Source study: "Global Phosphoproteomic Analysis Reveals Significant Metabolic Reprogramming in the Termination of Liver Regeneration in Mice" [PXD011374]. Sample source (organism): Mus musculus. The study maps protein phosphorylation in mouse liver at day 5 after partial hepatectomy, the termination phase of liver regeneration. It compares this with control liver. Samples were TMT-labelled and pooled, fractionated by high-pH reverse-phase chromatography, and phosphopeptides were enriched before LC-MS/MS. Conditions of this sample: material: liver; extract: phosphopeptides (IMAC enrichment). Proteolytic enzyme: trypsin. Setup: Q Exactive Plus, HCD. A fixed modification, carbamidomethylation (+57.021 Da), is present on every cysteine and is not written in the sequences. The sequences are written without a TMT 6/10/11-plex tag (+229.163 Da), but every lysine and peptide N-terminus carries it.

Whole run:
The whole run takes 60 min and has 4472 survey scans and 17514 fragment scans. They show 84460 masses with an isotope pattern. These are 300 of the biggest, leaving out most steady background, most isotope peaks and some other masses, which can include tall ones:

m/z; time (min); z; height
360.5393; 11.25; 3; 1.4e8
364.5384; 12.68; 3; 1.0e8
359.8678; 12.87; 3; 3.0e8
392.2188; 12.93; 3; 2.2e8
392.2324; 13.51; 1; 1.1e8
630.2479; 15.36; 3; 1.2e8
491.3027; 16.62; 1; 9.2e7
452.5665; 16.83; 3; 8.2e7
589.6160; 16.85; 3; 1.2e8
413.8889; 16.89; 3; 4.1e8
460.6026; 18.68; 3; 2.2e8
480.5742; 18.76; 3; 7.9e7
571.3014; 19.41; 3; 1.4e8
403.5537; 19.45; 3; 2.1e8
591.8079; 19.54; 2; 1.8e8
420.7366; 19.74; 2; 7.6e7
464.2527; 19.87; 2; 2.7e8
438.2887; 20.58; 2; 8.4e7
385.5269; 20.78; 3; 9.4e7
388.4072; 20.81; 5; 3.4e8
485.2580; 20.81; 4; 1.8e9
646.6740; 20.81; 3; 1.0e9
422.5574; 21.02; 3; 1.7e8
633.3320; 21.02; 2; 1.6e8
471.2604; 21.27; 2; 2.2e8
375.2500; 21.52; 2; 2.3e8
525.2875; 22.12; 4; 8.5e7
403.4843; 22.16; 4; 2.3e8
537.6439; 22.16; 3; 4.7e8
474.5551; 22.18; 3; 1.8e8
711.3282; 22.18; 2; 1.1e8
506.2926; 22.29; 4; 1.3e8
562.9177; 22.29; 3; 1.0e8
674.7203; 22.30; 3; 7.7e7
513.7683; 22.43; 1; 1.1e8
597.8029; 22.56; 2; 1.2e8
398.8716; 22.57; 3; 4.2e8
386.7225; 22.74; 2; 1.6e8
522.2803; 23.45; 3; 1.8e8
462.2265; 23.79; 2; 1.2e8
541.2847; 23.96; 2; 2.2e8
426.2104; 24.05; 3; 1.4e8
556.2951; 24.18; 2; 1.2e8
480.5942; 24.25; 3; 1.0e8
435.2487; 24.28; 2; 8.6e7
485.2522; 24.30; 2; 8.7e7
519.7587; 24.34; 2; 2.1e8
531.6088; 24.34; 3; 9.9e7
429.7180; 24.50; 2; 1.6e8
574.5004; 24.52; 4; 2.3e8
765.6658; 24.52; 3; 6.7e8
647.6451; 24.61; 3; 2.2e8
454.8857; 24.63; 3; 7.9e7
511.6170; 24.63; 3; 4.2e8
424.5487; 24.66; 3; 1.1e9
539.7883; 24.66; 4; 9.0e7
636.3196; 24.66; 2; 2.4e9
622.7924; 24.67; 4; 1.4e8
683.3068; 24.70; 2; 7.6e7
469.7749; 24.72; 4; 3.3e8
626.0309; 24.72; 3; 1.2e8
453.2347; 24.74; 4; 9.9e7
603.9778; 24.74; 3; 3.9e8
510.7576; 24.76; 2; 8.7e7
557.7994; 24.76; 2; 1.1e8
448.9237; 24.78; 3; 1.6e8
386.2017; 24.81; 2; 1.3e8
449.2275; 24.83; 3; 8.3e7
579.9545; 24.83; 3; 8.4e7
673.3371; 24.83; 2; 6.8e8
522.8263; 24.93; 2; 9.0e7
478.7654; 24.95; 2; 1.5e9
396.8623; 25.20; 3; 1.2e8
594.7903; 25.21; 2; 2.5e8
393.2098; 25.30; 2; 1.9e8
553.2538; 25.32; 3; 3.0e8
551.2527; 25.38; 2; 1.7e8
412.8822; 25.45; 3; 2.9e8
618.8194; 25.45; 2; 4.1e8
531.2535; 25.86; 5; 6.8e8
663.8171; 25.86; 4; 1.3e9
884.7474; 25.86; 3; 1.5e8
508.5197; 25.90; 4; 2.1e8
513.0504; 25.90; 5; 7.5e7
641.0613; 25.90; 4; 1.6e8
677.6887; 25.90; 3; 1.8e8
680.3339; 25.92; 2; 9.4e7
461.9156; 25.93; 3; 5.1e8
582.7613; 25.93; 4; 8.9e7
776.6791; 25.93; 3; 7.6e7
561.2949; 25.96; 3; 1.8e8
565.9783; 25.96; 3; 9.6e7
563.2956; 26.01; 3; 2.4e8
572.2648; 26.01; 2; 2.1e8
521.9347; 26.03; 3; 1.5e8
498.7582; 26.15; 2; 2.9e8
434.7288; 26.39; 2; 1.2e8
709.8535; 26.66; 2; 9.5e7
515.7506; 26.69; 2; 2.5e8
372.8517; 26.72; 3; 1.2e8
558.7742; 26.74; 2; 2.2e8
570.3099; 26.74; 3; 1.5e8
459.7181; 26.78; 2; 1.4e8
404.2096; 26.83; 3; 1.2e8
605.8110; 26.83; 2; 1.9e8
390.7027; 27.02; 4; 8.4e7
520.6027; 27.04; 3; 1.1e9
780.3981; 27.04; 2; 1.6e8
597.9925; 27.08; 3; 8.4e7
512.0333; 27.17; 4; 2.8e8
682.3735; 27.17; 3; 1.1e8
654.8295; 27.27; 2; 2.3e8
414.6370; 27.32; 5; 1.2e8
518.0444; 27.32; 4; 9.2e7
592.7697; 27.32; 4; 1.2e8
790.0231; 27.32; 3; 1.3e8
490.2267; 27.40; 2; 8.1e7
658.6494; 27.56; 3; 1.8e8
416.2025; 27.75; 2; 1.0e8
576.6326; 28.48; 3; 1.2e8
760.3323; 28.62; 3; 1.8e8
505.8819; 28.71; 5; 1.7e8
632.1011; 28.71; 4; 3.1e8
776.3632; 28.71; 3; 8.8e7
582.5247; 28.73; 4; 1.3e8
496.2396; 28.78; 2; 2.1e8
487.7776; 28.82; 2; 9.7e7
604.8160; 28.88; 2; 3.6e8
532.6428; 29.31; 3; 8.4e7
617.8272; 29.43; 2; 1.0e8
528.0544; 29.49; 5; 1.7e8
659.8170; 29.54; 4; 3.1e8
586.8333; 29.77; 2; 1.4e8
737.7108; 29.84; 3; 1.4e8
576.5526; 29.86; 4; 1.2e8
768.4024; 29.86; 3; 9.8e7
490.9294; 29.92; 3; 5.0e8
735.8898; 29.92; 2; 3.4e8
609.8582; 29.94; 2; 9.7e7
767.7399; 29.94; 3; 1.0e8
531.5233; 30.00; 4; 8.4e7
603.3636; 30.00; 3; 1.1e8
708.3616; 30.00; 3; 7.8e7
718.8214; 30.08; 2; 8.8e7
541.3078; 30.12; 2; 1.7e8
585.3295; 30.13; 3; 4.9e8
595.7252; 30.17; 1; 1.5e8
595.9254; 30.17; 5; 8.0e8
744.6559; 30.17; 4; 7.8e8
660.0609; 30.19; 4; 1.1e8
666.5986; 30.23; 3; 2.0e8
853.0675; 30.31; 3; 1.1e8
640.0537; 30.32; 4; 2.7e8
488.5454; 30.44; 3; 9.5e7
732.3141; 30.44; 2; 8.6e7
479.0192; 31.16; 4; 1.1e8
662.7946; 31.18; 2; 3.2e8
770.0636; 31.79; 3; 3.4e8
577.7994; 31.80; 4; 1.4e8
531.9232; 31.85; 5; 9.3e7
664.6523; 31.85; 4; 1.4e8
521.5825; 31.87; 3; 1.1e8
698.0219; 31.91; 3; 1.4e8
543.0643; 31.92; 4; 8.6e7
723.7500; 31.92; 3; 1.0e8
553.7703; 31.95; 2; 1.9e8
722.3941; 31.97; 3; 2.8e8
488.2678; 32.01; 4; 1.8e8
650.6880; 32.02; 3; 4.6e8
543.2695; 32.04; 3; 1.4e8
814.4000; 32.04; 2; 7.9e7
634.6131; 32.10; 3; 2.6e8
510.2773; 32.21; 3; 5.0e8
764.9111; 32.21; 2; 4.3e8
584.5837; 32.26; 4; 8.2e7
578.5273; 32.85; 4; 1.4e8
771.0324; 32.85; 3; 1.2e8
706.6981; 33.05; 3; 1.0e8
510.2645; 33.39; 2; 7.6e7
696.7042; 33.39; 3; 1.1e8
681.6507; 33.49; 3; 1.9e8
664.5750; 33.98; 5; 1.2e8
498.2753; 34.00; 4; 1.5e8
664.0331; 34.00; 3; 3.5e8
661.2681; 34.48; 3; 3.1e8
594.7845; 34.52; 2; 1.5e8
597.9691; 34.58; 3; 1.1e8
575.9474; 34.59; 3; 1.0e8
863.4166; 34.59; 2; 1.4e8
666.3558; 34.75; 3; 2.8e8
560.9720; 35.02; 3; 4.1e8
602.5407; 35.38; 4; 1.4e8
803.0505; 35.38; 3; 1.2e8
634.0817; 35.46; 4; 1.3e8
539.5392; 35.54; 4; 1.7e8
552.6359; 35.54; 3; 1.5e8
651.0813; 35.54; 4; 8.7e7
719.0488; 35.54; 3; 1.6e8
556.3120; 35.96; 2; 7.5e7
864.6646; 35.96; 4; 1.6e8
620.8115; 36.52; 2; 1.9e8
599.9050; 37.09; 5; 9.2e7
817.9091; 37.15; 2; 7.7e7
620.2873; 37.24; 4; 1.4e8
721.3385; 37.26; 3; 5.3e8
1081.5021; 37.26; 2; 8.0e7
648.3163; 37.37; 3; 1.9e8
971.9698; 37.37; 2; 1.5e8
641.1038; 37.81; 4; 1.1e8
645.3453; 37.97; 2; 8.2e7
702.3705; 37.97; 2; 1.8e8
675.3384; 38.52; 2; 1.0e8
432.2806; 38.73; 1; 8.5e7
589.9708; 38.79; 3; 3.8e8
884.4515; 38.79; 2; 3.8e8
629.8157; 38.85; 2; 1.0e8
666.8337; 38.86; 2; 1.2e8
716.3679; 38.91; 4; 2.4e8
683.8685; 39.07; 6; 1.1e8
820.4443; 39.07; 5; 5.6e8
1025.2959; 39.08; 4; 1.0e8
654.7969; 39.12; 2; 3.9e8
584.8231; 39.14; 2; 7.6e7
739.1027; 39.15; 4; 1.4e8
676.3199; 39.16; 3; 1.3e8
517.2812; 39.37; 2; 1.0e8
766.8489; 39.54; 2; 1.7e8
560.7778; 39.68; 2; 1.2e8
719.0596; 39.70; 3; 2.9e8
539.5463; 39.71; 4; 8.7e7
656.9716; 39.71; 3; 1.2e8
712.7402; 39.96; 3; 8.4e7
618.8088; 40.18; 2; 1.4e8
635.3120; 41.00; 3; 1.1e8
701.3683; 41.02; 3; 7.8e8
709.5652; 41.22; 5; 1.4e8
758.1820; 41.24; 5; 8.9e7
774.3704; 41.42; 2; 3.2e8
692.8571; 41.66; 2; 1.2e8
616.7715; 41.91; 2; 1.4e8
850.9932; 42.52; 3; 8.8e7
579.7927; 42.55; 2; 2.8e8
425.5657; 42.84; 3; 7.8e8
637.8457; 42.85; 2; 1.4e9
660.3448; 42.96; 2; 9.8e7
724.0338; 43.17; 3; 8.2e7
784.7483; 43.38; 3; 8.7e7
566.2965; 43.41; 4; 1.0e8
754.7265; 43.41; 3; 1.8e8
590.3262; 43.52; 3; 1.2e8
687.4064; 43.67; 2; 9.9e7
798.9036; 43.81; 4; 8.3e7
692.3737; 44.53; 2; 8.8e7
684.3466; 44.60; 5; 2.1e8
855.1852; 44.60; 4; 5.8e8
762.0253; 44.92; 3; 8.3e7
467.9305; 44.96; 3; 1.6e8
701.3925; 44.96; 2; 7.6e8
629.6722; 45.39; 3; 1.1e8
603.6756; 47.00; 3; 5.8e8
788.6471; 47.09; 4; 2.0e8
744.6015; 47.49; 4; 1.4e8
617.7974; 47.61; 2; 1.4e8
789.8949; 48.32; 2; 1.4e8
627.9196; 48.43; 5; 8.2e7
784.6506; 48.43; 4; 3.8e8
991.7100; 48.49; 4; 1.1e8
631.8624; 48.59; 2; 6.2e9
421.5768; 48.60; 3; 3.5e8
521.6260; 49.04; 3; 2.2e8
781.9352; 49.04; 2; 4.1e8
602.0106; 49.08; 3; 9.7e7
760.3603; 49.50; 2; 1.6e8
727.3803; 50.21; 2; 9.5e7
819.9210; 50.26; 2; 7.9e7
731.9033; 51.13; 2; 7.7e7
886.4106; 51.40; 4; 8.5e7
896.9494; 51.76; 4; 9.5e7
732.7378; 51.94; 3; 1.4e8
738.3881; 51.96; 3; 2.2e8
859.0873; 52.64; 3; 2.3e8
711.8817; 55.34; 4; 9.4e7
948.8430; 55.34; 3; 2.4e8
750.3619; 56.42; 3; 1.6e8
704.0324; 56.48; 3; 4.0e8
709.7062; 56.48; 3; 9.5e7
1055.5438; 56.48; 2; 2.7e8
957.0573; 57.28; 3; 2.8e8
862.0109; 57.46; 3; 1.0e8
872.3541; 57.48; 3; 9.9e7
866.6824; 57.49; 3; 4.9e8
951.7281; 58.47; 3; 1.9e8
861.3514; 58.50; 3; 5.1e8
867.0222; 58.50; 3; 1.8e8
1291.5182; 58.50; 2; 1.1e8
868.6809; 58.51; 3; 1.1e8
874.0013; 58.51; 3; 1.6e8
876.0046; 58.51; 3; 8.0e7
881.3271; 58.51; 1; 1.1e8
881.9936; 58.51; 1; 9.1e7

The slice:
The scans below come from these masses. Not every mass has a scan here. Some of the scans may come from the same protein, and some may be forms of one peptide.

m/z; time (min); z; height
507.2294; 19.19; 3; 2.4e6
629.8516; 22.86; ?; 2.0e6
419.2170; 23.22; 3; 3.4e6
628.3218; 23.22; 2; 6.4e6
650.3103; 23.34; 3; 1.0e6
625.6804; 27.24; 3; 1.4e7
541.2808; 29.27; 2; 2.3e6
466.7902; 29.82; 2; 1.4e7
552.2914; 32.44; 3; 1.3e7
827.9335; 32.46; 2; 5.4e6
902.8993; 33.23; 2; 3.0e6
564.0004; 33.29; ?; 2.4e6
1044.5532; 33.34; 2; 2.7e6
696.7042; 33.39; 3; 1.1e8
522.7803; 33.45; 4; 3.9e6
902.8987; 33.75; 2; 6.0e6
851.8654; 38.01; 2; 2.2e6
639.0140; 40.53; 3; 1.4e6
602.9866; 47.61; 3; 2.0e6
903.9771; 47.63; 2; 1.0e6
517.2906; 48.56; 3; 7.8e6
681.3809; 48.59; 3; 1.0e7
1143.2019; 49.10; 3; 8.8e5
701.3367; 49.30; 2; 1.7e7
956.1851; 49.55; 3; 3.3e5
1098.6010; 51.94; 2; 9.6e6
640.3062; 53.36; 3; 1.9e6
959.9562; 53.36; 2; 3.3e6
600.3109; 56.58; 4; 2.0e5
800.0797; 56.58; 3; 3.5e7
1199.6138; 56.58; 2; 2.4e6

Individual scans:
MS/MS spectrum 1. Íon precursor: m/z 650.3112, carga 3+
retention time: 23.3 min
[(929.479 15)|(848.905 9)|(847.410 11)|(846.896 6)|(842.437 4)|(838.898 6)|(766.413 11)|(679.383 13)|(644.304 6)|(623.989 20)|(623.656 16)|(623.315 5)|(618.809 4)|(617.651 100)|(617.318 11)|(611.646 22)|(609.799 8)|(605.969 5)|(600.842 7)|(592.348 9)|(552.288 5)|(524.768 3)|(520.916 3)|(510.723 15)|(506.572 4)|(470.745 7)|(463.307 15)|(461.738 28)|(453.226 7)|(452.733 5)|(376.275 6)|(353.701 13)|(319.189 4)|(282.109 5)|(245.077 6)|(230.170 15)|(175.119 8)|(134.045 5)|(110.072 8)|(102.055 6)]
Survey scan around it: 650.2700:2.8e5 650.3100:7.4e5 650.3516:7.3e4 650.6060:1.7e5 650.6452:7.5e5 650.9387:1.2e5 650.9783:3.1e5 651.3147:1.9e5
Peak assignments: 376.28 -> y1+ +K | 463.31 -> y2+ +S | 592.35 -> y3+ +E | 679.38 -> y4+ +S | 766.41 -> y5+ +S | 929.48 -> y6+ +Y | 319.19 -> b3++ +HRN | 510.72 -> b6++ +S[+79.9663]TD | 353.70 -> b4-H3PO4++ | 461.74 -> b6-H3PO4++ | 617.65 -> prec-H3PO4+++ | 644.30 -> prec-H2O+++ | 102.06 -> E immonium | 110.07 -> H immonium | 230.17 -> whole tag
Candidate: HRNS[+79.9663]TDYSSESK 0.95
Source protein: Transducin-like enhancer protein 4 (Tle4, Q62441)

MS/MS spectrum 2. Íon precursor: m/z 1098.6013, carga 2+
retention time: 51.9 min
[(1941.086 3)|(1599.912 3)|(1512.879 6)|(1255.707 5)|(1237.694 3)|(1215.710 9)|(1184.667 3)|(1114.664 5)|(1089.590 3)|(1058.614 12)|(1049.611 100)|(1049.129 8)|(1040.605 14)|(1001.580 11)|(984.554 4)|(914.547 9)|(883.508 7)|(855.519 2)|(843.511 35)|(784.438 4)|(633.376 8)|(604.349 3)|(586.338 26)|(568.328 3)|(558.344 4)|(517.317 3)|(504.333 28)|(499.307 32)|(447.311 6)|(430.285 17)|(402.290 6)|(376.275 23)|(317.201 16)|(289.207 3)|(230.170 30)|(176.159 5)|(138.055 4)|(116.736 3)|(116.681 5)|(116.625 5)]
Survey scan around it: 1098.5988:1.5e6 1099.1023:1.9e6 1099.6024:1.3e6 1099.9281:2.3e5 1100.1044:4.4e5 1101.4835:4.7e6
Peak assignments: 376.28 -> y1+ +K | 447.31 -> y2+ +A | 504.33 -> y3+ +G | 633.38 -> y4+ +E | 843.51 -> y6+ +PL | 914.55 -> y7+ +A | 1001.58 -> y8+ +S | 1114.66 -> y9+ +L | 1215.71 -> y10+ +T | 1512.88 -> y13+ +PTV | 317.20 -> b1+ +S | 430.29 -> b2+ +L | 517.32 -> b3+ +S | 499.31 -> b3-H2O+ | 586.34 -> b4-H3PO4+ | 784.44 -> b6-H3PO4+ | 883.51 -> b7-H3PO4+ | 984.55 -> b8-H3PO4+ | 1184.67 -> b10-H3PO4+ | 1255.71 -> b11-H3PO4+ | 289.21 -> a1+ | 402.29 -> a2+ | 1049.61 -> prec-H3PO4++ | 1089.59 -> prec-H2O++ | 230.17 -> whole tag
Candidate: SLSS[+79.9663]PTVTLSAPLEGAK 0.80 / SLS[+79.9663]SPTVTLSAPLEGAK 0.15 / SLSSPT[+79.9663]VTLSAPLEGAK 0.05
Source protein: E3 ubiquitin-protein ligase NEDD4-like (Nedd4l, A0A494BAX0)

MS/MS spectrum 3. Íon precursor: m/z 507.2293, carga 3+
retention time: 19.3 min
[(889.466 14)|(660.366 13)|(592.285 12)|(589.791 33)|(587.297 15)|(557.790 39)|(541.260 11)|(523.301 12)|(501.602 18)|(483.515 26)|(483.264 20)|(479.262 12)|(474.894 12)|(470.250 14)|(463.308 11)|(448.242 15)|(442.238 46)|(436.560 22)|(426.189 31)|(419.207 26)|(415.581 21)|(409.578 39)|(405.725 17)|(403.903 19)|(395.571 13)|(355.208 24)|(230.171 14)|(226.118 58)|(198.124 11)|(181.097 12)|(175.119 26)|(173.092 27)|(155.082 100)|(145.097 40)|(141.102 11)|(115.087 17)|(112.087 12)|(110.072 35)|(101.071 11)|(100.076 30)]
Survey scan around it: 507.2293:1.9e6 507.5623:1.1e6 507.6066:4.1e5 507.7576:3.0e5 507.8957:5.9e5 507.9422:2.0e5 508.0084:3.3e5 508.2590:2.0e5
Peak assignments: none
Candidate: unknown

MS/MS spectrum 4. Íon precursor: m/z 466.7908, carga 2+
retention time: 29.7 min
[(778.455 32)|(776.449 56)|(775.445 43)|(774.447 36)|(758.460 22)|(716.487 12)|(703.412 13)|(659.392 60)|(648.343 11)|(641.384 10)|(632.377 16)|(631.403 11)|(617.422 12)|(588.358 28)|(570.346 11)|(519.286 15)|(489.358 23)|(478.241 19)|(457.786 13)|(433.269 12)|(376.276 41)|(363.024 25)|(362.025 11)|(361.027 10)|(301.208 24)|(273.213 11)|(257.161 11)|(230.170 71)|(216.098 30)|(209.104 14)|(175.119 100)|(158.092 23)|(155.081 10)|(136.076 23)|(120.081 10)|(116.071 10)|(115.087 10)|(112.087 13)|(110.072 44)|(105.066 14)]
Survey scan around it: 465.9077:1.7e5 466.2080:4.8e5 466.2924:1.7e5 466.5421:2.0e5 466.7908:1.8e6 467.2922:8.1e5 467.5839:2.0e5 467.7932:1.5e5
Peak assignments: 175.12 -> y1+ +R | 519.29 -> y5+ | 632.38 -> y6+ +I | 301.21 -> b1+ +A | 588.36 -> b4+ +ISS | 659.39 -> b5+ +A | 758.46 -> b6+ +V | 158.09 -> y1-NH3+ | 257.16 -> y2-NH3+ | 570.35 -> b4-H2O+ | 641.38 -> b5-H2O+ | 273.21 -> a1+ | 457.79 -> prec-H2O++ | 112.09 -> R-NH3 immonium | 230.17 -> whole tag
Candidate: AISSAVR 0.80 / anything else 0.20
Source protein: Fructose-1,6-bisphosphatase 1 (Fbp1, Q9QXD6) (or a close relative), if the peptide is right

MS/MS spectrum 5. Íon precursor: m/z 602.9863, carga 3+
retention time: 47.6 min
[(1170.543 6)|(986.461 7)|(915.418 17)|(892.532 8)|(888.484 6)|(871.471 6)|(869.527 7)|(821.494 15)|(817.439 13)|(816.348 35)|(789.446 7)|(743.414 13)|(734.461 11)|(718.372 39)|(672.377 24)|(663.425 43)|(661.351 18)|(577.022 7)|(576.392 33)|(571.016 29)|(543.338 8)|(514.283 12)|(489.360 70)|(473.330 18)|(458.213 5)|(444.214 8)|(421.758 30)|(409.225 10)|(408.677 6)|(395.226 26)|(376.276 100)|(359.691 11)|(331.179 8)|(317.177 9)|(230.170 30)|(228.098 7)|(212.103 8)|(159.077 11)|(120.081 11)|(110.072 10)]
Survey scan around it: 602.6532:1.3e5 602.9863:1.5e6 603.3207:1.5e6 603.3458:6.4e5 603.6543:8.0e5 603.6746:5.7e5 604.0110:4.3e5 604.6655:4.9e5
Peak assignments: 376.28 -> y1+ +K | 489.36 -> y2+ +I | 576.39 -> y3+ +S | 663.43 -> y4+ +S | 734.46 -> y5+ +A | 821.49 -> y6+ +S | 892.53 -> y7+ +A | 816.35 -> b5+ | 915.42 -> b6+ +V | 986.46 -> b7+ +A | 514.28 -> b3-H3PO4+ | 661.35 -> b4-H3PO4+ | 718.37 -> b5-H3PO4+ | 817.44 -> b6-H3PO4+ | 888.48 -> b7-H3PO4+ | 159.08 -> internal AS | 120.08 -> F immonium | 230.17 -> whole tag
Candidate: SQS[+79.9663]FGVASASSIK 0.55 / S[+79.9663]QSFGVASASSIK 0.45
Source protein: Smoothelin-like protein 2 (Smtnl2, Q8CI12)

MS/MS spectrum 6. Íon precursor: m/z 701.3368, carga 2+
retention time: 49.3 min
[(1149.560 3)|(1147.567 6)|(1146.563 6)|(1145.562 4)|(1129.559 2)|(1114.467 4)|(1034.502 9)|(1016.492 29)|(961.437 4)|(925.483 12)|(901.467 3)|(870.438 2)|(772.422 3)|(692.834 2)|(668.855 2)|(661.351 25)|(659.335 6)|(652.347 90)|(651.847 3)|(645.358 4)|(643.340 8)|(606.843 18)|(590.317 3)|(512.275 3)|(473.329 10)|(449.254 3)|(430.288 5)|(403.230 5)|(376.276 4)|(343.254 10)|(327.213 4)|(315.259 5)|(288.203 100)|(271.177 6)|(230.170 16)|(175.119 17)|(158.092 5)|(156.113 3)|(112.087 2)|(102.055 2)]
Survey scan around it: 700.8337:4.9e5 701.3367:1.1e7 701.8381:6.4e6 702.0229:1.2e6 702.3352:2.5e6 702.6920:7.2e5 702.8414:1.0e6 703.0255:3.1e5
Peak assignments: 175.12 -> y1+ +R | 288.20 -> y2+ +L | 403.23 -> y3+ +D | 645.36 -> y5+ +LE | 343.25 -> b1+ +L | 430.29 -> b2+ +S | 590.32 -> b3+ +C | 1114.47 -> b7+ | 158.09 -> y1-NH3+ | 271.18 -> y2-NH3+ | 961.44 -> y8-H3PO4+ | 659.34 -> b4-H3PO4+ | 772.42 -> b5-H3PO4+ | 901.47 -> b6-H3PO4+ | 1016.49 -> b7-H3PO4+ | 315.26 -> a1+ | 652.35 -> prec-H3PO4++ | 102.06 -> E immonium | 112.09 -> R-NH3 immonium | 230.17 -> whole tag
Candidate: LSCS[+79.9663]LEDLR 0.99
Source protein: Liprin-beta-2 (Ppfibp2, O35711)

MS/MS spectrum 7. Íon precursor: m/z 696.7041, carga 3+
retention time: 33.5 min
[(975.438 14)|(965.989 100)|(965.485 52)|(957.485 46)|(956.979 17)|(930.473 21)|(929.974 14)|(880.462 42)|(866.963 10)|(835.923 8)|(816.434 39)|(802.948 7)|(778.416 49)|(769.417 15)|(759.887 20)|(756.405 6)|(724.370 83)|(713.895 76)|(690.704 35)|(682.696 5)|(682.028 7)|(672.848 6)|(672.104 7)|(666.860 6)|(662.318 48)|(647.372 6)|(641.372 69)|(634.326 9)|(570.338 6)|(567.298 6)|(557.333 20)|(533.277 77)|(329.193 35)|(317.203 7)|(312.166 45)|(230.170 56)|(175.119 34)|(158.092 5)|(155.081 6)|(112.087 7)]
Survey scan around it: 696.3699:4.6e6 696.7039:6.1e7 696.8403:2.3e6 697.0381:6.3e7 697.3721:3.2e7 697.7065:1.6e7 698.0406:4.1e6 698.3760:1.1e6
Peak assignments: 175.12 -> y1+ +R | 329.19 -> y3+ +PG | 570.34 -> y5+ +LQ | 641.37 -> y6+ +A | 756.41 -> y7+ +D | 557.33 -> y8++ +K | 713.90 -> y11++ +PSE | 778.42 -> y12++ +E | 835.92 -> y13++ +D | 317.20 -> b1+ +S | 533.28 -> b3+ +TD | 662.32 -> b4+ +E | 975.44 -> b7+ +PSE | 666.86 -> b8++ +K | 724.37 -> b9++ +D | 759.89 -> b10++ +A | 816.43 -> b11++ +L | 880.46 -> b12++ +Q | 957.49 -> b14++ +PG | 158.09 -> y1-NH3+ | 312.17 -> y3-NH3+ | 769.42 -> y12-H2O++ | 634.33 -> a4+ | 690.70 -> prec-H2O+++ | 155.08 -> internal PG | 112.09 -> R-NH3 immonium | 230.17 -> whole tag
Candidate: STDEPSEKDALQPGR 0.99
Source protein: Fructose-1,6-bisphosphatase 1 (Fbp1, Q9QXD6)

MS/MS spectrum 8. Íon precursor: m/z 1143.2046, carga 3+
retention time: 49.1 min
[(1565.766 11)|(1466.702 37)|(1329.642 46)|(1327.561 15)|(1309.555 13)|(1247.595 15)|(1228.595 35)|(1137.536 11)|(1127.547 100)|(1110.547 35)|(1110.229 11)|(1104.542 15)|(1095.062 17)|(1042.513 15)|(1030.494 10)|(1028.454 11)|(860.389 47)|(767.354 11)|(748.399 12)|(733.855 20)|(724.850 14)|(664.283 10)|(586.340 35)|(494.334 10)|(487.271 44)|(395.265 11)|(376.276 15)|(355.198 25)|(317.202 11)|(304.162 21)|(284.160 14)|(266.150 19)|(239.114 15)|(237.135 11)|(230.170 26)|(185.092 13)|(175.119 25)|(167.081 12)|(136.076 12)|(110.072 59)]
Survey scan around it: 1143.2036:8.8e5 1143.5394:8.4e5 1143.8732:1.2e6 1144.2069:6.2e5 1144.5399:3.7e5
Peak assignments: 175.12 -> y1+ +R | 304.16 -> y2+ +E | 860.39 -> y7+ | 1030.49 -> y9+ +GL | 1127.55 -> y10+ +P | 1228.60 -> y11+ +T | 1329.64 -> y12+ +T | 1466.70 -> y13+ +H | 733.86 -> y13++ | 1565.77 -> y14+ +V | 317.20 -> b1+ +S | 1028.45 -> b8+ | 724.85 -> y13-H2O++ | 487.27 -> b3-H3PO4+ | 586.34 -> b4-H3PO4+ | 767.35 -> b5-H2O+ | 1247.60 -> b11-H3PO4+ | 1327.56 -> b11-H2O+ | 1110.55 -> prec-H3PO4+++ | 167.08 -> internal PS-H2O | 185.09 -> internal PS | 237.14 -> internal VH | 239.11 -> internal HT | 266.15 -> internal PSV-H2O | 284.16 -> internal PSV | 355.20 -> internal PSVA | 110.07 -> H immonium | 136.08 -> Y immonium | 230.17 -> whole tag
Candidate: SST[+79.9663]VTGGEESTPSVAYVHTTPGLPSGWEER 0.45 / SS[+79.9663]TVTGGEESTPSVAYVHTTPGLPSGWEER 0.40 / anything else 0.15
Source protein: E3 ubiquitin-protein ligase NEDD4-like (Nedd4l, A0A494BAX0)

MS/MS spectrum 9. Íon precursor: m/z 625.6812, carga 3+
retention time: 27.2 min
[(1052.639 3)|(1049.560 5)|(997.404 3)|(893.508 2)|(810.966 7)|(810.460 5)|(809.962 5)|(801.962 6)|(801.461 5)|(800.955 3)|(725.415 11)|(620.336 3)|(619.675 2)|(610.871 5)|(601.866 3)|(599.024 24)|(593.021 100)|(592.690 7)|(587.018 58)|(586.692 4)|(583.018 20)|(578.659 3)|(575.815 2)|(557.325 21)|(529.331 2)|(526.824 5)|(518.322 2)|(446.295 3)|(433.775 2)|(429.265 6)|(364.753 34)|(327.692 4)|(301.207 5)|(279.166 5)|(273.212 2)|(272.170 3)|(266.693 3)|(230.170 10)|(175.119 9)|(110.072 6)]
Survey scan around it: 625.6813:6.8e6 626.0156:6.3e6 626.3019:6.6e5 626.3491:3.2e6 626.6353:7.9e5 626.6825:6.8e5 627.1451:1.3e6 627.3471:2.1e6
Peak assignments: 175.12 -> y1+ +R | 266.69 -> y2++ +K | 364.75 -> y4++ +PV | 575.82 -> y8++ | 301.21 -> b1+ +A | 429.27 -> b2+ +Q | 557.33 -> b3+ +Q | 725.42 -> b5+ +PA | 893.51 -> b7+ +PA | 1052.64 -> y8-H3PO4+ | 526.82 -> y8-H3PO4++ | 610.87 -> y10-H3PO4++ | 1049.56 -> b9-H3PO4+ | 273.21 -> a1+ | 529.33 -> a3+ | 593.02 -> prec-H3PO4+++ | 619.68 -> prec-H2O+++ | 230.17 -> whole tag
Candidate: AQQPAPASS[+79.9663]PVKR 0.80 / AQQPAPAS[+79.9663]SPVKR 0.15
Source protein: Myocardin-related transcription factor A (Mrtfa, Q8K4J6)

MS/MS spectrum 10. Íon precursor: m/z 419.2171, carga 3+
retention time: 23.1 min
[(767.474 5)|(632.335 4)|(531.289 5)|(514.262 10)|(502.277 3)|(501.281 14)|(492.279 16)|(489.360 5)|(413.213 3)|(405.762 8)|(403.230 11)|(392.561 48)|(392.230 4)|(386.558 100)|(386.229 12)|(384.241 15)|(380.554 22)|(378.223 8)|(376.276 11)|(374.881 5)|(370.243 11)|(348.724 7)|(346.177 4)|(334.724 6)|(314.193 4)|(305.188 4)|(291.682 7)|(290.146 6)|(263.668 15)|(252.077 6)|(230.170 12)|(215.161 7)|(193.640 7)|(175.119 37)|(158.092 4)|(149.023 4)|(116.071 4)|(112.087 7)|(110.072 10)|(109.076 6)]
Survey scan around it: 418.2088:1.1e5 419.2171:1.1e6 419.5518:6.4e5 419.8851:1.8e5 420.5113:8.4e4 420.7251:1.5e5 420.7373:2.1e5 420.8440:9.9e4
Peak assignments: 175.12 -> y1+ +R | 290.15 -> y2+ +D | 403.23 -> y3+ +L | 531.29 -> y4+ +Q | 632.34 -> y5+ +T | 193.64 -> b1++ +R | 158.09 -> y1-NH3+ | 514.26 -> y4-NH3+ | 263.67 -> b3-H3PO4++ | 314.19 -> b4-H3PO4++ | 378.22 -> b5-H3PO4++ | 492.28 -> b7-H3PO4++ | 386.56 -> prec-H3PO4+++ | 413.21 -> prec-H2O+++ | 112.09 -> R-NH3 immonium | 230.17 -> whole tag
Candidate: RAS[+79.9663]TQLDR 0.98
Source protein: Protein phosphatase Slingshot homolog 1 (Ssh1, Q76I79)

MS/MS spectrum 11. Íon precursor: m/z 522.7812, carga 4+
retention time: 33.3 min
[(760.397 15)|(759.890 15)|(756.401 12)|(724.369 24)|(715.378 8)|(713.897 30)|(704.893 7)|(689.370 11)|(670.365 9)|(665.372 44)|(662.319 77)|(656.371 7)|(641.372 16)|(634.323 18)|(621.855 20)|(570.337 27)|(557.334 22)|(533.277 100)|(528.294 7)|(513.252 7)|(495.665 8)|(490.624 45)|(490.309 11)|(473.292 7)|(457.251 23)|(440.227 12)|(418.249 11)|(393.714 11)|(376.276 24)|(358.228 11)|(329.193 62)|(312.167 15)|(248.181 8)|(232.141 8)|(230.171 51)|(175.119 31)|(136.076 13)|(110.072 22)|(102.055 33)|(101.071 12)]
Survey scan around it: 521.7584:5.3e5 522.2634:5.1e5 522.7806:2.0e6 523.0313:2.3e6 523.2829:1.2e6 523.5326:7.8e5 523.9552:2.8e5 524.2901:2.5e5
The same neutral mass as scan 7, at another charge and at about the same time. The peaks in common include scan 7's b10++, y1+, y3+, y5+, y6+, y7+, y8++ and y11++.
Peak assignments: 175.12 -> y1+ +R | 232.14 -> y2+ +G | 329.19 -> y3+ +P | 457.25 -> y4+ +Q | 570.34 -> y5+ +L | 641.37 -> y6+ +A | 756.40 -> y7+ +D | 557.33 -> y8++ +K | 621.86 -> y9++ +E | 665.37 -> y10++ +S | 713.90 -> y11++ +P | 418.25 -> b2+ +ST | 533.28 -> b3+ +D | 662.32 -> b4+ +E | 724.37 -> b9++ | 759.89 -> b10++ +A | 312.17 -> y3-NH3+ | 440.23 -> y4-NH3+ | 656.37 -> y10-H2O++ | 704.89 -> y11-H2O++ | 634.32 -> a4+ | 473.29 -> internal KD | 689.37 -> internal SEKD | 101.07 -> Q immonium | 102.06 -> E immonium | 230.17 -> whole tag | 760.40 -> b10++ isotope
Candidate: STDEPSEKDALQPGR 0.99
Source protein: Fructose-1,6-bisphosphatase 1 (Fbp1, Q9QXD6)

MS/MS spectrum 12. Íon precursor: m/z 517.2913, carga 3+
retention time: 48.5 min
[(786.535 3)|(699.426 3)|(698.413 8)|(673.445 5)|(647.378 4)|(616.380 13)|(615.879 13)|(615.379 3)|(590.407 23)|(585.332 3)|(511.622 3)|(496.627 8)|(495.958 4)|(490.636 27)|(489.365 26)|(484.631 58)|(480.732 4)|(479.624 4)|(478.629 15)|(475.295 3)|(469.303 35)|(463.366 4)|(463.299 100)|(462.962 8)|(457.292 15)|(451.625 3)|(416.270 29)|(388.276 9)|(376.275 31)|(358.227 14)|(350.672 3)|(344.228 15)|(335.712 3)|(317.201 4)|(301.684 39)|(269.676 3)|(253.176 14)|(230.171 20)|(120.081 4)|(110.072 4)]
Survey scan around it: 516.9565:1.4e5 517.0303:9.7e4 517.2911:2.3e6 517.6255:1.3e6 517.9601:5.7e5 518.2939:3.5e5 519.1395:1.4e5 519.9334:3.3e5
Peak assignments: 376.28 -> y1+ +K | 489.37 -> y2+ +L | 590.41 -> y3+ +T | 350.67 -> b3++ +RFS[+79.9663] | 480.73 -> b5++ +LM[+15.9949] | 673.45 -> y4-CH4SO+ | 301.68 -> b3-H3PO4++ | 358.23 -> b4-H3PO4++ | 484.63 -> prec-H3PO4+++ | 495.96 -> prec-CH4SO+++ | 120.08 -> F immonium | 230.17 -> whole tag
Candidate: RFS[+79.9663]LM[+15.9949]TLK 0.75 / anything else 0.25
Source protein: Cytochrome P450 2C44 (Cyp2c23, E9Q5K4), if the peptide is right

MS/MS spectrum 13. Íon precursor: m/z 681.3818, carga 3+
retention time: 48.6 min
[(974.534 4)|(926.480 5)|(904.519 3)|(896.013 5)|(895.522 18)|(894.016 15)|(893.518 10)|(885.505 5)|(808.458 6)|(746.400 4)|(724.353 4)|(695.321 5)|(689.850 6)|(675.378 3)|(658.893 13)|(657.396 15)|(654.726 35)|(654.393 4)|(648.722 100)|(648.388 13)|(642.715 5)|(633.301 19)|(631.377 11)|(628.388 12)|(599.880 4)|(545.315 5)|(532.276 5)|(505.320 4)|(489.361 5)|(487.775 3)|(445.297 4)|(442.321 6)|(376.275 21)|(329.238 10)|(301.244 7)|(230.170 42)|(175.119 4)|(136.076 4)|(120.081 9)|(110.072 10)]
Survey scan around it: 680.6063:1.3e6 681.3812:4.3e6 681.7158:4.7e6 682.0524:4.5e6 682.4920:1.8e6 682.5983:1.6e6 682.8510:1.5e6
Peak assignments: 376.28 -> y1+ +K | 329.24 -> b1+ +V | 442.32 -> b2+ +I | 628.39 -> b4+ +AD | 599.88 -> b7++ +NVK | 657.40 -> b8++ +D | 445.30 -> y2-H3PO4+ | 631.38 -> y3-H3PO4+ | 746.40 -> y4-H3PO4+ | 658.89 -> y7-H3PO4++ | 808.46 -> y10-H3PO4++ | 648.39 -> b8-H2O++ | 301.24 -> a1+ | 648.72 -> prec-H3PO4+++ | 675.38 -> prec-H2O+++ | 230.17 -> whole tag
Candidate: VIADNVKDWS[+79.9663]K 0.99
Source protein: Triosephosphate isomerase (Tpi1, P17751)

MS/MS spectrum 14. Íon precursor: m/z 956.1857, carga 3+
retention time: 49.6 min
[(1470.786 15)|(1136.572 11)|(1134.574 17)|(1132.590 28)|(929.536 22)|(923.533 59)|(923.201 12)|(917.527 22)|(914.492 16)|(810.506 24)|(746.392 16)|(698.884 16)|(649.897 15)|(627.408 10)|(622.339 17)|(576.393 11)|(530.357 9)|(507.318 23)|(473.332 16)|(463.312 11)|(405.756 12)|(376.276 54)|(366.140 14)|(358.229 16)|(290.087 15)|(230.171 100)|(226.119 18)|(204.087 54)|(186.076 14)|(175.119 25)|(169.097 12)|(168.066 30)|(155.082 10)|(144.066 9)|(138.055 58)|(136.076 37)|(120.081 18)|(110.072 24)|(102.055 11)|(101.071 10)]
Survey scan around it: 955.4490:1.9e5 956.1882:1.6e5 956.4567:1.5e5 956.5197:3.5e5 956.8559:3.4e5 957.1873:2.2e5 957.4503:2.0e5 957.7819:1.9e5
Peak assignments: 376.28 -> y1+ +K | 507.32 -> y2+ +M | 622.34 -> y3+ +D | 1132.59 -> y8+ | 1470.79 -> y12+ | 358.23 -> b1+ +Q | 698.88 -> b9++ | 649.90 -> b9-H3PO4++ | 923.53 -> prec-H3PO4+++ | 226.12 -> internal PGA | 101.07 -> Q immonium | 230.17 -> whole tag
Candidate: QS[+79.9663]STALAAKPGALPANLDDMK 0.35 / QSS[+79.9663]TALAAKPGALPANLDDMK 0.30 / QSST[+79.9663]ALAAKPGALPANLDDMK 0.25
Source protein: Myocardin-related transcription factor A (Mrtfa, Q8K4J6)

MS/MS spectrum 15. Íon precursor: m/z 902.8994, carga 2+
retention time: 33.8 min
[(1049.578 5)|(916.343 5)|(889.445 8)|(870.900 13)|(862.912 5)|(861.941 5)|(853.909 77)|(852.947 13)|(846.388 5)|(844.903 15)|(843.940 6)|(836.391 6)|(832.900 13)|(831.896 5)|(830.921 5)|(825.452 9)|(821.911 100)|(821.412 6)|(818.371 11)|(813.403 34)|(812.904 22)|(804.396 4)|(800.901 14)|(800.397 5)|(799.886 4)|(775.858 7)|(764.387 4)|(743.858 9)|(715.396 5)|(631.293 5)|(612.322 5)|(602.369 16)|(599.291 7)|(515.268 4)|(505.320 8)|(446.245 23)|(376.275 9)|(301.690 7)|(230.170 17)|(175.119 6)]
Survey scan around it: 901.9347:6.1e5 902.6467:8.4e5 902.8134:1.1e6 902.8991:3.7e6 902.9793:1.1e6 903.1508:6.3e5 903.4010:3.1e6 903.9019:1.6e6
Peak assignments: 175.12 -> y1+ +R | 889.45 -> y7+ | 446.25 -> b2+ +TD | 916.34 -> b6+ | 612.32 -> y5-CH4SO+ | 825.45 -> y7-CH4SO+ | 631.29 -> y11-H3PO4++ | 515.27 -> b3-H3PO4+ | 818.37 -> b6-H3PO4+ | 853.91 -> prec-H3PO4++ | 870.90 -> prec-CH4SO++ | 230.17 -> whole tag
Candidate: TDS[+79.9663]TSDGRPAWM[+15.9949]R 0.60 / TDSTS[+79.9663]DGRPAWM[+15.9949]R 0.20 / TDST[+79.9663]SDGRPAWM[+15.9949]R 0.10
Source protein: Cytoplasmic dynein 1 heavy chain 1 (Dync1h1, Q9JHU4)

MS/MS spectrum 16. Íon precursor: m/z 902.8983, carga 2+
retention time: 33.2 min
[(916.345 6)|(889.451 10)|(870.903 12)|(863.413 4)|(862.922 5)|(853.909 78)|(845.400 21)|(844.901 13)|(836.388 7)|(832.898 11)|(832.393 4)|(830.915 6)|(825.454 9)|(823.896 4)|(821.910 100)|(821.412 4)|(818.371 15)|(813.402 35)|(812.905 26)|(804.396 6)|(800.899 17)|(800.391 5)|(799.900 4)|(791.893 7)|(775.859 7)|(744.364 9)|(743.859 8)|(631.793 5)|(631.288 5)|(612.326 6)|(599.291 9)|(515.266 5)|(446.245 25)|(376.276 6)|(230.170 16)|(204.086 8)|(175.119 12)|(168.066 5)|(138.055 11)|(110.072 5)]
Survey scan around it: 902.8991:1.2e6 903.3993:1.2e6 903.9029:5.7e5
Peak assignments: 175.12 -> y1+ +R | 889.45 -> y7+ | 446.25 -> b2+ +TD | 916.35 -> b6+ | 612.33 -> y5-CH4SO+ | 825.45 -> y7-CH4SO+ | 631.29 -> y11-H3PO4++ | 515.27 -> b3-H3PO4+ | 818.37 -> b6-H3PO4+ | 853.91 -> prec-H3PO4++ | 870.90 -> prec-CH4SO++ | 230.17 -> whole tag | 631.79 -> y11-H3PO4++ isotope
Candidate: TDS[+79.9663]TSDGRPAWM[+15.9949]R 0.60 / TDSTS[+79.9663]DGRPAWM[+15.9949]R 0.20 / TDST[+79.9663]SDGRPAWM[+15.9949]R 0.10
Source protein: Cytoplasmic dynein 1 heavy chain 1 (Dync1h1, Q9JHU4)

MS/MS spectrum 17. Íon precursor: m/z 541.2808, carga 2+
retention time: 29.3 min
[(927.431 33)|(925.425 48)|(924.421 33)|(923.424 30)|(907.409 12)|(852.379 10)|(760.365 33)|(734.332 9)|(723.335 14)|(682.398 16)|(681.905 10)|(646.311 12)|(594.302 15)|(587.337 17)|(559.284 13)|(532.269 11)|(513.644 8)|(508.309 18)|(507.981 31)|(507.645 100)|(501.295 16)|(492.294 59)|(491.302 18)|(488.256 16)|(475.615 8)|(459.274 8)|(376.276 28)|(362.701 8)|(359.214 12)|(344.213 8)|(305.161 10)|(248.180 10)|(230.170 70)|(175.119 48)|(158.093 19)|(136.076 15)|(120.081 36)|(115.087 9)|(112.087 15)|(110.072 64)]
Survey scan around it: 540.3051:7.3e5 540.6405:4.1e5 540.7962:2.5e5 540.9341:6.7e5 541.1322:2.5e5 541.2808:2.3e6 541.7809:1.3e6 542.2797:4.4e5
Peak assignments: 175.12 -> y1+ +R | 594.30 -> y5+ | 723.34 -> y6+ +E | 359.21 -> b1+ +E | 488.26 -> b2+ +E | 559.28 -> b3+ +A | 760.37 -> b5+ +SN | 158.09 -> y1-NH3+ | 305.16 -> y2-NH3+ | 532.27 -> prec-H2O++ | 112.09 -> R-NH3 immonium | 120.08 -> F immonium | 230.17 -> whole tag
Candidate: EEASNFR 0.80 / anything else 0.20
Source protein: Proteasome subunit alpha type-3 (Psma3, O70435), if the peptide is right

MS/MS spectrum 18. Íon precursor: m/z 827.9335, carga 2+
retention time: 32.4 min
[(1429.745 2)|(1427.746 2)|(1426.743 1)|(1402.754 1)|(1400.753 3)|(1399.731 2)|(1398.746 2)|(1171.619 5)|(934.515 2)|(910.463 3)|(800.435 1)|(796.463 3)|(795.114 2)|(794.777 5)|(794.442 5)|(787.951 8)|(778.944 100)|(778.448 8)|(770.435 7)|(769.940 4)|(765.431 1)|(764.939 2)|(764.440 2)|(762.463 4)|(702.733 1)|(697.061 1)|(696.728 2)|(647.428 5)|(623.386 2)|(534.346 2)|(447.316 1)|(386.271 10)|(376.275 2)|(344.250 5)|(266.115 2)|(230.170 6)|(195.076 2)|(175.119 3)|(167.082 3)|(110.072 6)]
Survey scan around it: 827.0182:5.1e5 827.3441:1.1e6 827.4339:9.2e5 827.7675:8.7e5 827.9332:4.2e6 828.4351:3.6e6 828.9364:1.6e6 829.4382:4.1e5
Peak assignments: 376.28 -> y1+ +K | 447.32 -> y2+ +A | 534.35 -> y3+ +S | 647.43 -> y4+ +L | 762.46 -> y5+ +D | 934.52 -> y7+ +GD | 386.27 -> b1+ +R | 1171.62 -> y10-H3PO4+ | 623.39 -> b4-H3PO4+ | 910.46 -> b7-H3PO4+ | 778.94 -> prec-H3PO4++ | 230.17 -> whole tag
Candidate: RPAS[+79.9663]GDDLSAK 0.99
Source protein: DCN1-like protein 4 (Dcun1d4, Q8CCA0)

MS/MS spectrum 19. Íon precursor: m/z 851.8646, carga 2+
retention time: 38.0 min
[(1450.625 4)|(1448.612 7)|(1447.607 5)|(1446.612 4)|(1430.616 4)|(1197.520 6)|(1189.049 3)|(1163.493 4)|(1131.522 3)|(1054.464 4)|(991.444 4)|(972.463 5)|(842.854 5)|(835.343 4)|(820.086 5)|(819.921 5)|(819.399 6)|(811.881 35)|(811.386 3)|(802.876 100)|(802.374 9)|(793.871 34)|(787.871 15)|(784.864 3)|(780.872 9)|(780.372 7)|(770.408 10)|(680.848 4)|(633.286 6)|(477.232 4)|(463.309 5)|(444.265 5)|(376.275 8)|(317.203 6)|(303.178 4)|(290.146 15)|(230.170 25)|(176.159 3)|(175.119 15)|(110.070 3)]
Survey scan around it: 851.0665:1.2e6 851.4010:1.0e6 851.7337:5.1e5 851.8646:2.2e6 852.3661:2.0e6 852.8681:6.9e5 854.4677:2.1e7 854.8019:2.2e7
Peak assignments: 376.28 -> y1+ +K | 463.31 -> y2+ +S | 770.41 -> y4+ +CF | 972.46 -> y6+ +SD | 317.20 -> b1+ +S | 477.23 -> b2+ +C | 633.29 -> b4-H3PO4+ | 835.34 -> b6-H3PO4+ | 802.88 -> prec-H3PO4++ | 842.85 -> prec-H2O++ | 230.17 -> whole tag
Candidate: SCSS[+79.9663]SDCFSK 0.60 / SCS[+79.9663]SSDCFSK 0.35
Source protein: DCN1-like protein 4 (Dcun1d4, Q8CCA0)

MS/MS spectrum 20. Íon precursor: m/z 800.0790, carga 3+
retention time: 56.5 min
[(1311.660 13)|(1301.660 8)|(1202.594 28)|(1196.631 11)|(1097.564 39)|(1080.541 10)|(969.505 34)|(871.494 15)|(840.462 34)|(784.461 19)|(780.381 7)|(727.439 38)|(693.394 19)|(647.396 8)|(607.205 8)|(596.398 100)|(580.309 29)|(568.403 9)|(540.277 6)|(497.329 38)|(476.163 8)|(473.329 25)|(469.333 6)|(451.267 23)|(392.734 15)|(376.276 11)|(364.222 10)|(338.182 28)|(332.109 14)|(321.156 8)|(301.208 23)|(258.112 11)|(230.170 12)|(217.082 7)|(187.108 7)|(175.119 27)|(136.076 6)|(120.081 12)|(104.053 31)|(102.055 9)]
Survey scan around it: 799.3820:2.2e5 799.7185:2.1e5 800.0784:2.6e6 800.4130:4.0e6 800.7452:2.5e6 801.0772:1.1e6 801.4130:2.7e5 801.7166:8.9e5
Peak assignments: 175.12 -> y1+ +R | 338.18 -> y2+ +Y | 451.27 -> y3+ +I | 580.31 -> y4+ +E | 693.39 -> y5+ +L | 840.46 -> y6+ +F | 969.51 -> y7+ +E | 1097.56 -> y8+ +Q | 1196.63 -> y9+ +V | 1311.66 -> y10+ +D | 301.21 -> b1+ +A | 497.33 -> b3+ +PV | 596.40 -> b4+ +V | 727.44 -> b5+ +M | 784.46 -> b6+ +G | 871.49 -> b7+ +S | 1202.59 -> b10+ +SED | 1301.66 -> b11+ +V | 321.16 -> y2-NH3+ | 1080.54 -> y8-NH3+ | 540.28 -> y8-H2O++ | 469.33 -> a3+ | 568.40 -> a4+ | 217.08 -> internal SE | 332.11 -> internal SED | 102.06 -> E immonium | 104.05 -> M immonium | 120.08 -> F immonium | 136.08 -> Y immonium | 230.17 -> whole tag
Candidate: APVVMGSSEDVQEFLEIYR 0.99
Source protein: Fructose-1,6-bisphosphatase 1 (Fbp1, Q9QXD6)

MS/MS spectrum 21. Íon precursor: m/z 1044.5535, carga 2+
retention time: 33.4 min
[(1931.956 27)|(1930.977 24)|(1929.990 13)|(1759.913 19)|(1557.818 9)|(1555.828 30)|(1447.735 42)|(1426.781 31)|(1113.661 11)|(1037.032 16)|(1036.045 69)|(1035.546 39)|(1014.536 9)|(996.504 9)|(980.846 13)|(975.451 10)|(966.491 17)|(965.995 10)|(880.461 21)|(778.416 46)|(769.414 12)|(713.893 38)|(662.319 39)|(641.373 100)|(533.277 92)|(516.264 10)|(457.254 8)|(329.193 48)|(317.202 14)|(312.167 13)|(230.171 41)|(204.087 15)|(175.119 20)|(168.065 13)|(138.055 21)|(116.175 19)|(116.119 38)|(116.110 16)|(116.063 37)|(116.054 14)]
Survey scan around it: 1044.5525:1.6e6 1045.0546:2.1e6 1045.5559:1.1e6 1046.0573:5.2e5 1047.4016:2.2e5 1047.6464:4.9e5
Same neutral mass as scan 7, at another charge and at about the same time. Recurring here: scan 7's b4+, b7+, b12++, y1+, y3+, y6+, y11++ and y12++.
Peak assignments: 175.12 -> y1+ +R | 329.19 -> y3+ +PG | 457.25 -> y4+ +Q | 641.37 -> y6+ +AL | 1113.66 -> y8+ +KD | 1426.78 -> y11+ +PSE | 713.89 -> y11++ | 1555.83 -> y12+ +E | 778.42 -> y12++ | 317.20 -> b1+ +S | 533.28 -> b3+ +TD | 662.32 -> b4+ +E | 975.45 -> b7+ +PSE | 1447.74 -> b9+ +KD | 1759.91 -> b12+ +ALQ | 880.46 -> b12++ | 312.17 -> y3-NH3+ | 769.41 -> y12-H2O++ | 1035.55 -> prec-H2O++ | 1036.05 -> prec-NH3++ | 230.17 -> whole tag
Candidate: STDEPSEKDALQPGR 0.99
Source protein: Fructose-1,6-bisphosphatase 1 (Fbp1, Q9QXD6)

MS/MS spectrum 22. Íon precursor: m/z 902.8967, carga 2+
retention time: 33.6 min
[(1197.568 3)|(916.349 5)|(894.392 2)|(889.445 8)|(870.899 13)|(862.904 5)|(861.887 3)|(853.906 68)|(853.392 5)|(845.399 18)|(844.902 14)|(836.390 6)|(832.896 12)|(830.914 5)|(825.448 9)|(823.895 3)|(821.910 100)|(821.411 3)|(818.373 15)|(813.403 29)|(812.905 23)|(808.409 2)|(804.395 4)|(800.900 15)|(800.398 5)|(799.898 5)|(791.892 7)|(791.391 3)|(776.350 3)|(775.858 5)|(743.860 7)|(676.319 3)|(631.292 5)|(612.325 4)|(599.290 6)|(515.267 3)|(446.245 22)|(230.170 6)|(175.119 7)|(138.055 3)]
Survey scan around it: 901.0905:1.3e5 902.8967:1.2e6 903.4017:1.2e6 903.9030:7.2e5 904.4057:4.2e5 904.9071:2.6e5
Peak assignments: 175.12 -> y1+ +R | 676.32 -> y5+ | 889.45 -> y7+ +GR | 446.25 -> b2+ +TD | 916.35 -> b6+ | 612.33 -> y5-CH4SO+ | 825.45 -> y7-CH4SO+ | 631.29 -> y11-H3PO4++ | 515.27 -> b3-H3PO4+ | 818.37 -> b6-H3PO4+ | 853.91 -> prec-H3PO4++ | 870.90 -> prec-CH4SO++ | 894.39 -> prec-NH3++ | 230.17 -> whole tag
Candidate: TDS[+79.9663]TSDGRPAWM[+15.9949]R 0.55 / TDSTS[+79.9663]DGRPAWM[+15.9949]R 0.20 / TDST[+79.9663]SDGRPAWM[+15.9949]R 0.10
Source protein: Cytoplasmic dynein 1 heavy chain 1 (Dync1h1, Q9JHU4)

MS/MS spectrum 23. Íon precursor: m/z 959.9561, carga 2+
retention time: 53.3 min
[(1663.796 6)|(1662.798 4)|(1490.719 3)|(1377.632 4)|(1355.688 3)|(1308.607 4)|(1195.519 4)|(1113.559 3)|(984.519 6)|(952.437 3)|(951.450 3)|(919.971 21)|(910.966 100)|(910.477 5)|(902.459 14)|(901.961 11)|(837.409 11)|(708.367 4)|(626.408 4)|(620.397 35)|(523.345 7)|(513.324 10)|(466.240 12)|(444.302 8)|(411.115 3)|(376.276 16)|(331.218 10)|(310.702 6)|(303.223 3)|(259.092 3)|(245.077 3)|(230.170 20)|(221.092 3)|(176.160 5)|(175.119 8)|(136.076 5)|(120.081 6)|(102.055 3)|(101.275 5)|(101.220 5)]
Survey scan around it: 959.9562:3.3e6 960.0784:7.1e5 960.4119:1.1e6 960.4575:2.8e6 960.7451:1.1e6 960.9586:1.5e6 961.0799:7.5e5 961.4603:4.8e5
Peak assignments: 175.12 -> y1+ +R | 466.24 -> y4+ +GSF | 708.37 -> y6+ +IE | 837.41 -> y7+ +E | 952.44 -> y8+ +D | 1195.52 -> y10+ +NE | 1308.61 -> y11+ +I | 331.22 -> b1+ +T | 444.30 -> b2+ +L | 1377.63 -> y12-H3PO4+ | 1490.72 -> y13-H3PO4+ | 513.32 -> b3-H3PO4+ | 626.41 -> b4-H3PO4+ | 984.52 -> b7-H3PO4+ | 1113.56 -> b8-H3PO4+ | 1355.69 -> b10-H3PO4+ | 303.22 -> a1+ | 910.97 -> prec-H3PO4++ | 245.08 -> internal ED | 102.06 -> E immonium | 120.08 -> F immonium | 230.17 -> whole tag
Candidate: TLS[+79.9663]INEDEIEGSFR 0.99
Source protein: Liprin-beta-2 (Ppfibp2, O35711)

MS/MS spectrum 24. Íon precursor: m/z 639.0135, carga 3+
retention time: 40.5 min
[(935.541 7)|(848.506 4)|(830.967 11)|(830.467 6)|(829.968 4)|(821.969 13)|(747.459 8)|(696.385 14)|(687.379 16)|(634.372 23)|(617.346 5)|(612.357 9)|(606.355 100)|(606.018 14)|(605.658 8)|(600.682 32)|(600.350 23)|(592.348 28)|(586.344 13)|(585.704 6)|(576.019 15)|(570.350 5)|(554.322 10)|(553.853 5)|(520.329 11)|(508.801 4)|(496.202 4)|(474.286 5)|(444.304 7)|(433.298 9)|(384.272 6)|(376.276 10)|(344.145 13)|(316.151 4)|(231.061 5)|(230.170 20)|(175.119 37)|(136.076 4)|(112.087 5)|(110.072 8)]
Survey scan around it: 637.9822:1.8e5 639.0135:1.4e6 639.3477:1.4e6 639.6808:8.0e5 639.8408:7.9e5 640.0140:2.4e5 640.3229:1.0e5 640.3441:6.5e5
Peak assignments: 175.12 -> y1+ +R | 444.30 -> y3+ +LR | 474.29 -> b4++ | 508.80 -> b5-H3PO4++ | 687.38 -> b8-H3PO4++ | 821.97 -> b10-H3PO4++ | 606.36 -> prec-H3PO4+++ | 112.09 -> R-NH3 immonium | 230.17 -> whole tag
Candidate: KLSCS[+79.9663]LEDLRR 0.75 / KLS[+79.9663]CSLEDLRR 0.15
Source protein: Liprin-beta-2 (Ppfibp2, O35711)

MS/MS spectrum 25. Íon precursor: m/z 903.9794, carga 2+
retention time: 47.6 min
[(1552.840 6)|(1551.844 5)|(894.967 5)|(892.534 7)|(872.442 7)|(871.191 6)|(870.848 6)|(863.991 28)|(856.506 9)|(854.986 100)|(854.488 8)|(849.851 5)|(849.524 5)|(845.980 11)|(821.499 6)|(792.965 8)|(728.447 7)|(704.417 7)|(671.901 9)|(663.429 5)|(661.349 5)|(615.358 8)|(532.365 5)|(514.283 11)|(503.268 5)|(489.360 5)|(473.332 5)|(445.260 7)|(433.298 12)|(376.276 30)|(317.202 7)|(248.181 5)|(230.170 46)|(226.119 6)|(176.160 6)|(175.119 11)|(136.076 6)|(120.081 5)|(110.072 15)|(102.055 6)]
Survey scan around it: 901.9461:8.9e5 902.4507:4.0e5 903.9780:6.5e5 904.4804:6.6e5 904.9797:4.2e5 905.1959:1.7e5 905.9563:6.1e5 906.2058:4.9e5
Peak assignments: 376.28 -> y1+ +K | 489.36 -> y2+ +I | 663.43 -> y4+ +SS | 821.50 -> y6+ +SA | 892.53 -> y7+ +A | 317.20 -> b1+ +S | 445.26 -> b2+ +Q | 514.28 -> b3-H3PO4+ | 661.35 -> b4-H3PO4+ | 854.99 -> prec-H3PO4++ | 894.97 -> prec-H2O++ | 120.08 -> F immonium | 230.17 -> whole tag
Candidate: SQS[+79.9663]FGVASASSIK 0.90
Source protein: Smoothelin-like protein 2 (Smtnl2, Q8CI12)

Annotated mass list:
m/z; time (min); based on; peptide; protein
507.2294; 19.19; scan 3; unassigned; -
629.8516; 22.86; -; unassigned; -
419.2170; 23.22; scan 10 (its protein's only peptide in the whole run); RAS[+79.9663]TQLDR; Ssh1 (rests on one peptide)
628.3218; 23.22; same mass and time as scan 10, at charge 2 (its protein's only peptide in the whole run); RAS[+79.9663]TQLDR; Ssh1 (rests on one peptide)
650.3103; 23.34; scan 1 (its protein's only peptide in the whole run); HRNS[+79.9663]TDYSSESK; Tle4 (rests on one peptide)
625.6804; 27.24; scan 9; AQQPAPASS[+79.9663]PVKR (site uncertain); Mrtfa
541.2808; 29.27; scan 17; EEASNFR (uncertain); Psma3, if the peptide is right
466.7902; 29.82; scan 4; AISSAVR (uncertain); Fbp1 (or a close relative), if the peptide is right
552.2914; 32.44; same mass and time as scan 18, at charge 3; RPAS[+79.9663]GDDLSAK; Dcun1d4
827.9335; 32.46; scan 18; RPAS[+79.9663]GDDLSAK; Dcun1d4
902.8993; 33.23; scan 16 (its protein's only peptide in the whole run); TDS[+79.9663]TSDGRPAWM[+15.9949]R (site uncertain); Dync1h1 (rests on one peptide)
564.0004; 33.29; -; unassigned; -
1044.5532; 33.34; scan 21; STDEPSEKDALQPGR; Fbp1
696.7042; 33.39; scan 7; STDEPSEKDALQPGR; Fbp1
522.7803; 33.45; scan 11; STDEPSEKDALQPGR; Fbp1
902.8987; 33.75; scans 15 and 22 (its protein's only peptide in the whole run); TDS[+79.9663]TSDGRPAWM[+15.9949]R (site uncertain); Dync1h1 (rests on one peptide)
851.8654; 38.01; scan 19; SCSS[+79.9663]SDCFSK (site uncertain); Dcun1d4
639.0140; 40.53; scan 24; KLSCS[+79.9663]LEDLRR (site uncertain); Ppfibp2
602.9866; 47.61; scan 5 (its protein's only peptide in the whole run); SQS[+79.9663]FGVASASSIK (site uncertain); Smtnl2 (rests on one peptide)
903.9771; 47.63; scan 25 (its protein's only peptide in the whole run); SQS[+79.9663]FGVASASSIK; Smtnl2 (rests on one peptide)
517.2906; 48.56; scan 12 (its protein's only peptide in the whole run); RFS[+79.9663]LM[+15.9949]TLK (uncertain); Cyp2c23, if the peptide is right (rests on one peptide)
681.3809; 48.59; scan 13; VIADNVKDWS[+79.9663]K; Tpi1
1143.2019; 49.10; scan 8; SST[+79.9663]VTGGEESTPSVAYVHTTPGLPSGWEER (site uncertain); Nedd4l
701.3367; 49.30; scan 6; LSCS[+79.9663]LEDLR; Ppfibp2
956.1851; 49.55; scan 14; QS[+79.9663]STALAAKPGALPANLDDMK (site uncertain); Mrtfa
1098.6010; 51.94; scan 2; SLSS[+79.9663]PTVTLSAPLEGAK (site uncertain); Nedd4l
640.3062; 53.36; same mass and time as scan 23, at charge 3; TLS[+79.9663]INEDEIEGSFR; Ppfibp2
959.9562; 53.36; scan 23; TLS[+79.9663]INEDEIEGSFR; Ppfibp2
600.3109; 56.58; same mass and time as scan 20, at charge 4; APVVMGSSEDVQEFLEIYR; Fbp1
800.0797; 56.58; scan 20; APVVMGSSEDVQEFLEIYR; Fbp1
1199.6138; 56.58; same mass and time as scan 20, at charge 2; APVVMGSSEDVQEFLEIYR; Fbp1

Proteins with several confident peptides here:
- Scans 2 and 8: 2 peptides of E3 ubiquitin-protein ligase NEDD4-like (Nedd4l, A0A494BAX0). These scans cover residues 394-423 and 475-491 of its 1004 residues.
- Scans 6, 23 and 24: 3 peptides of Liprin-beta-2 (Ppfibp2, O35711). These scans cover residues 326-339 and 382-392 of its 882 residues.
- Scans 7, 11, 20 and 21: 2 peptides of Fructose-1,6-bisphosphatase 1 (Fbp1, Q9QXD6). These scans cover residues 144-158 and 315-333 of its 338 residues. Scan 4 may belong here too.
- Scans 9 and 14: 2 peptides of Myocardin-related transcription factor A (Mrtfa, Q8K4J6). These scans cover residues 369-389 and 598-610 of its 964 residues.
- Scans 18 and 19: 2 peptides of DCN1-like protein 4 (Dcun1d4, Q8CCA0). These scans cover residues 50-59 and 68-78 of its 292 residues.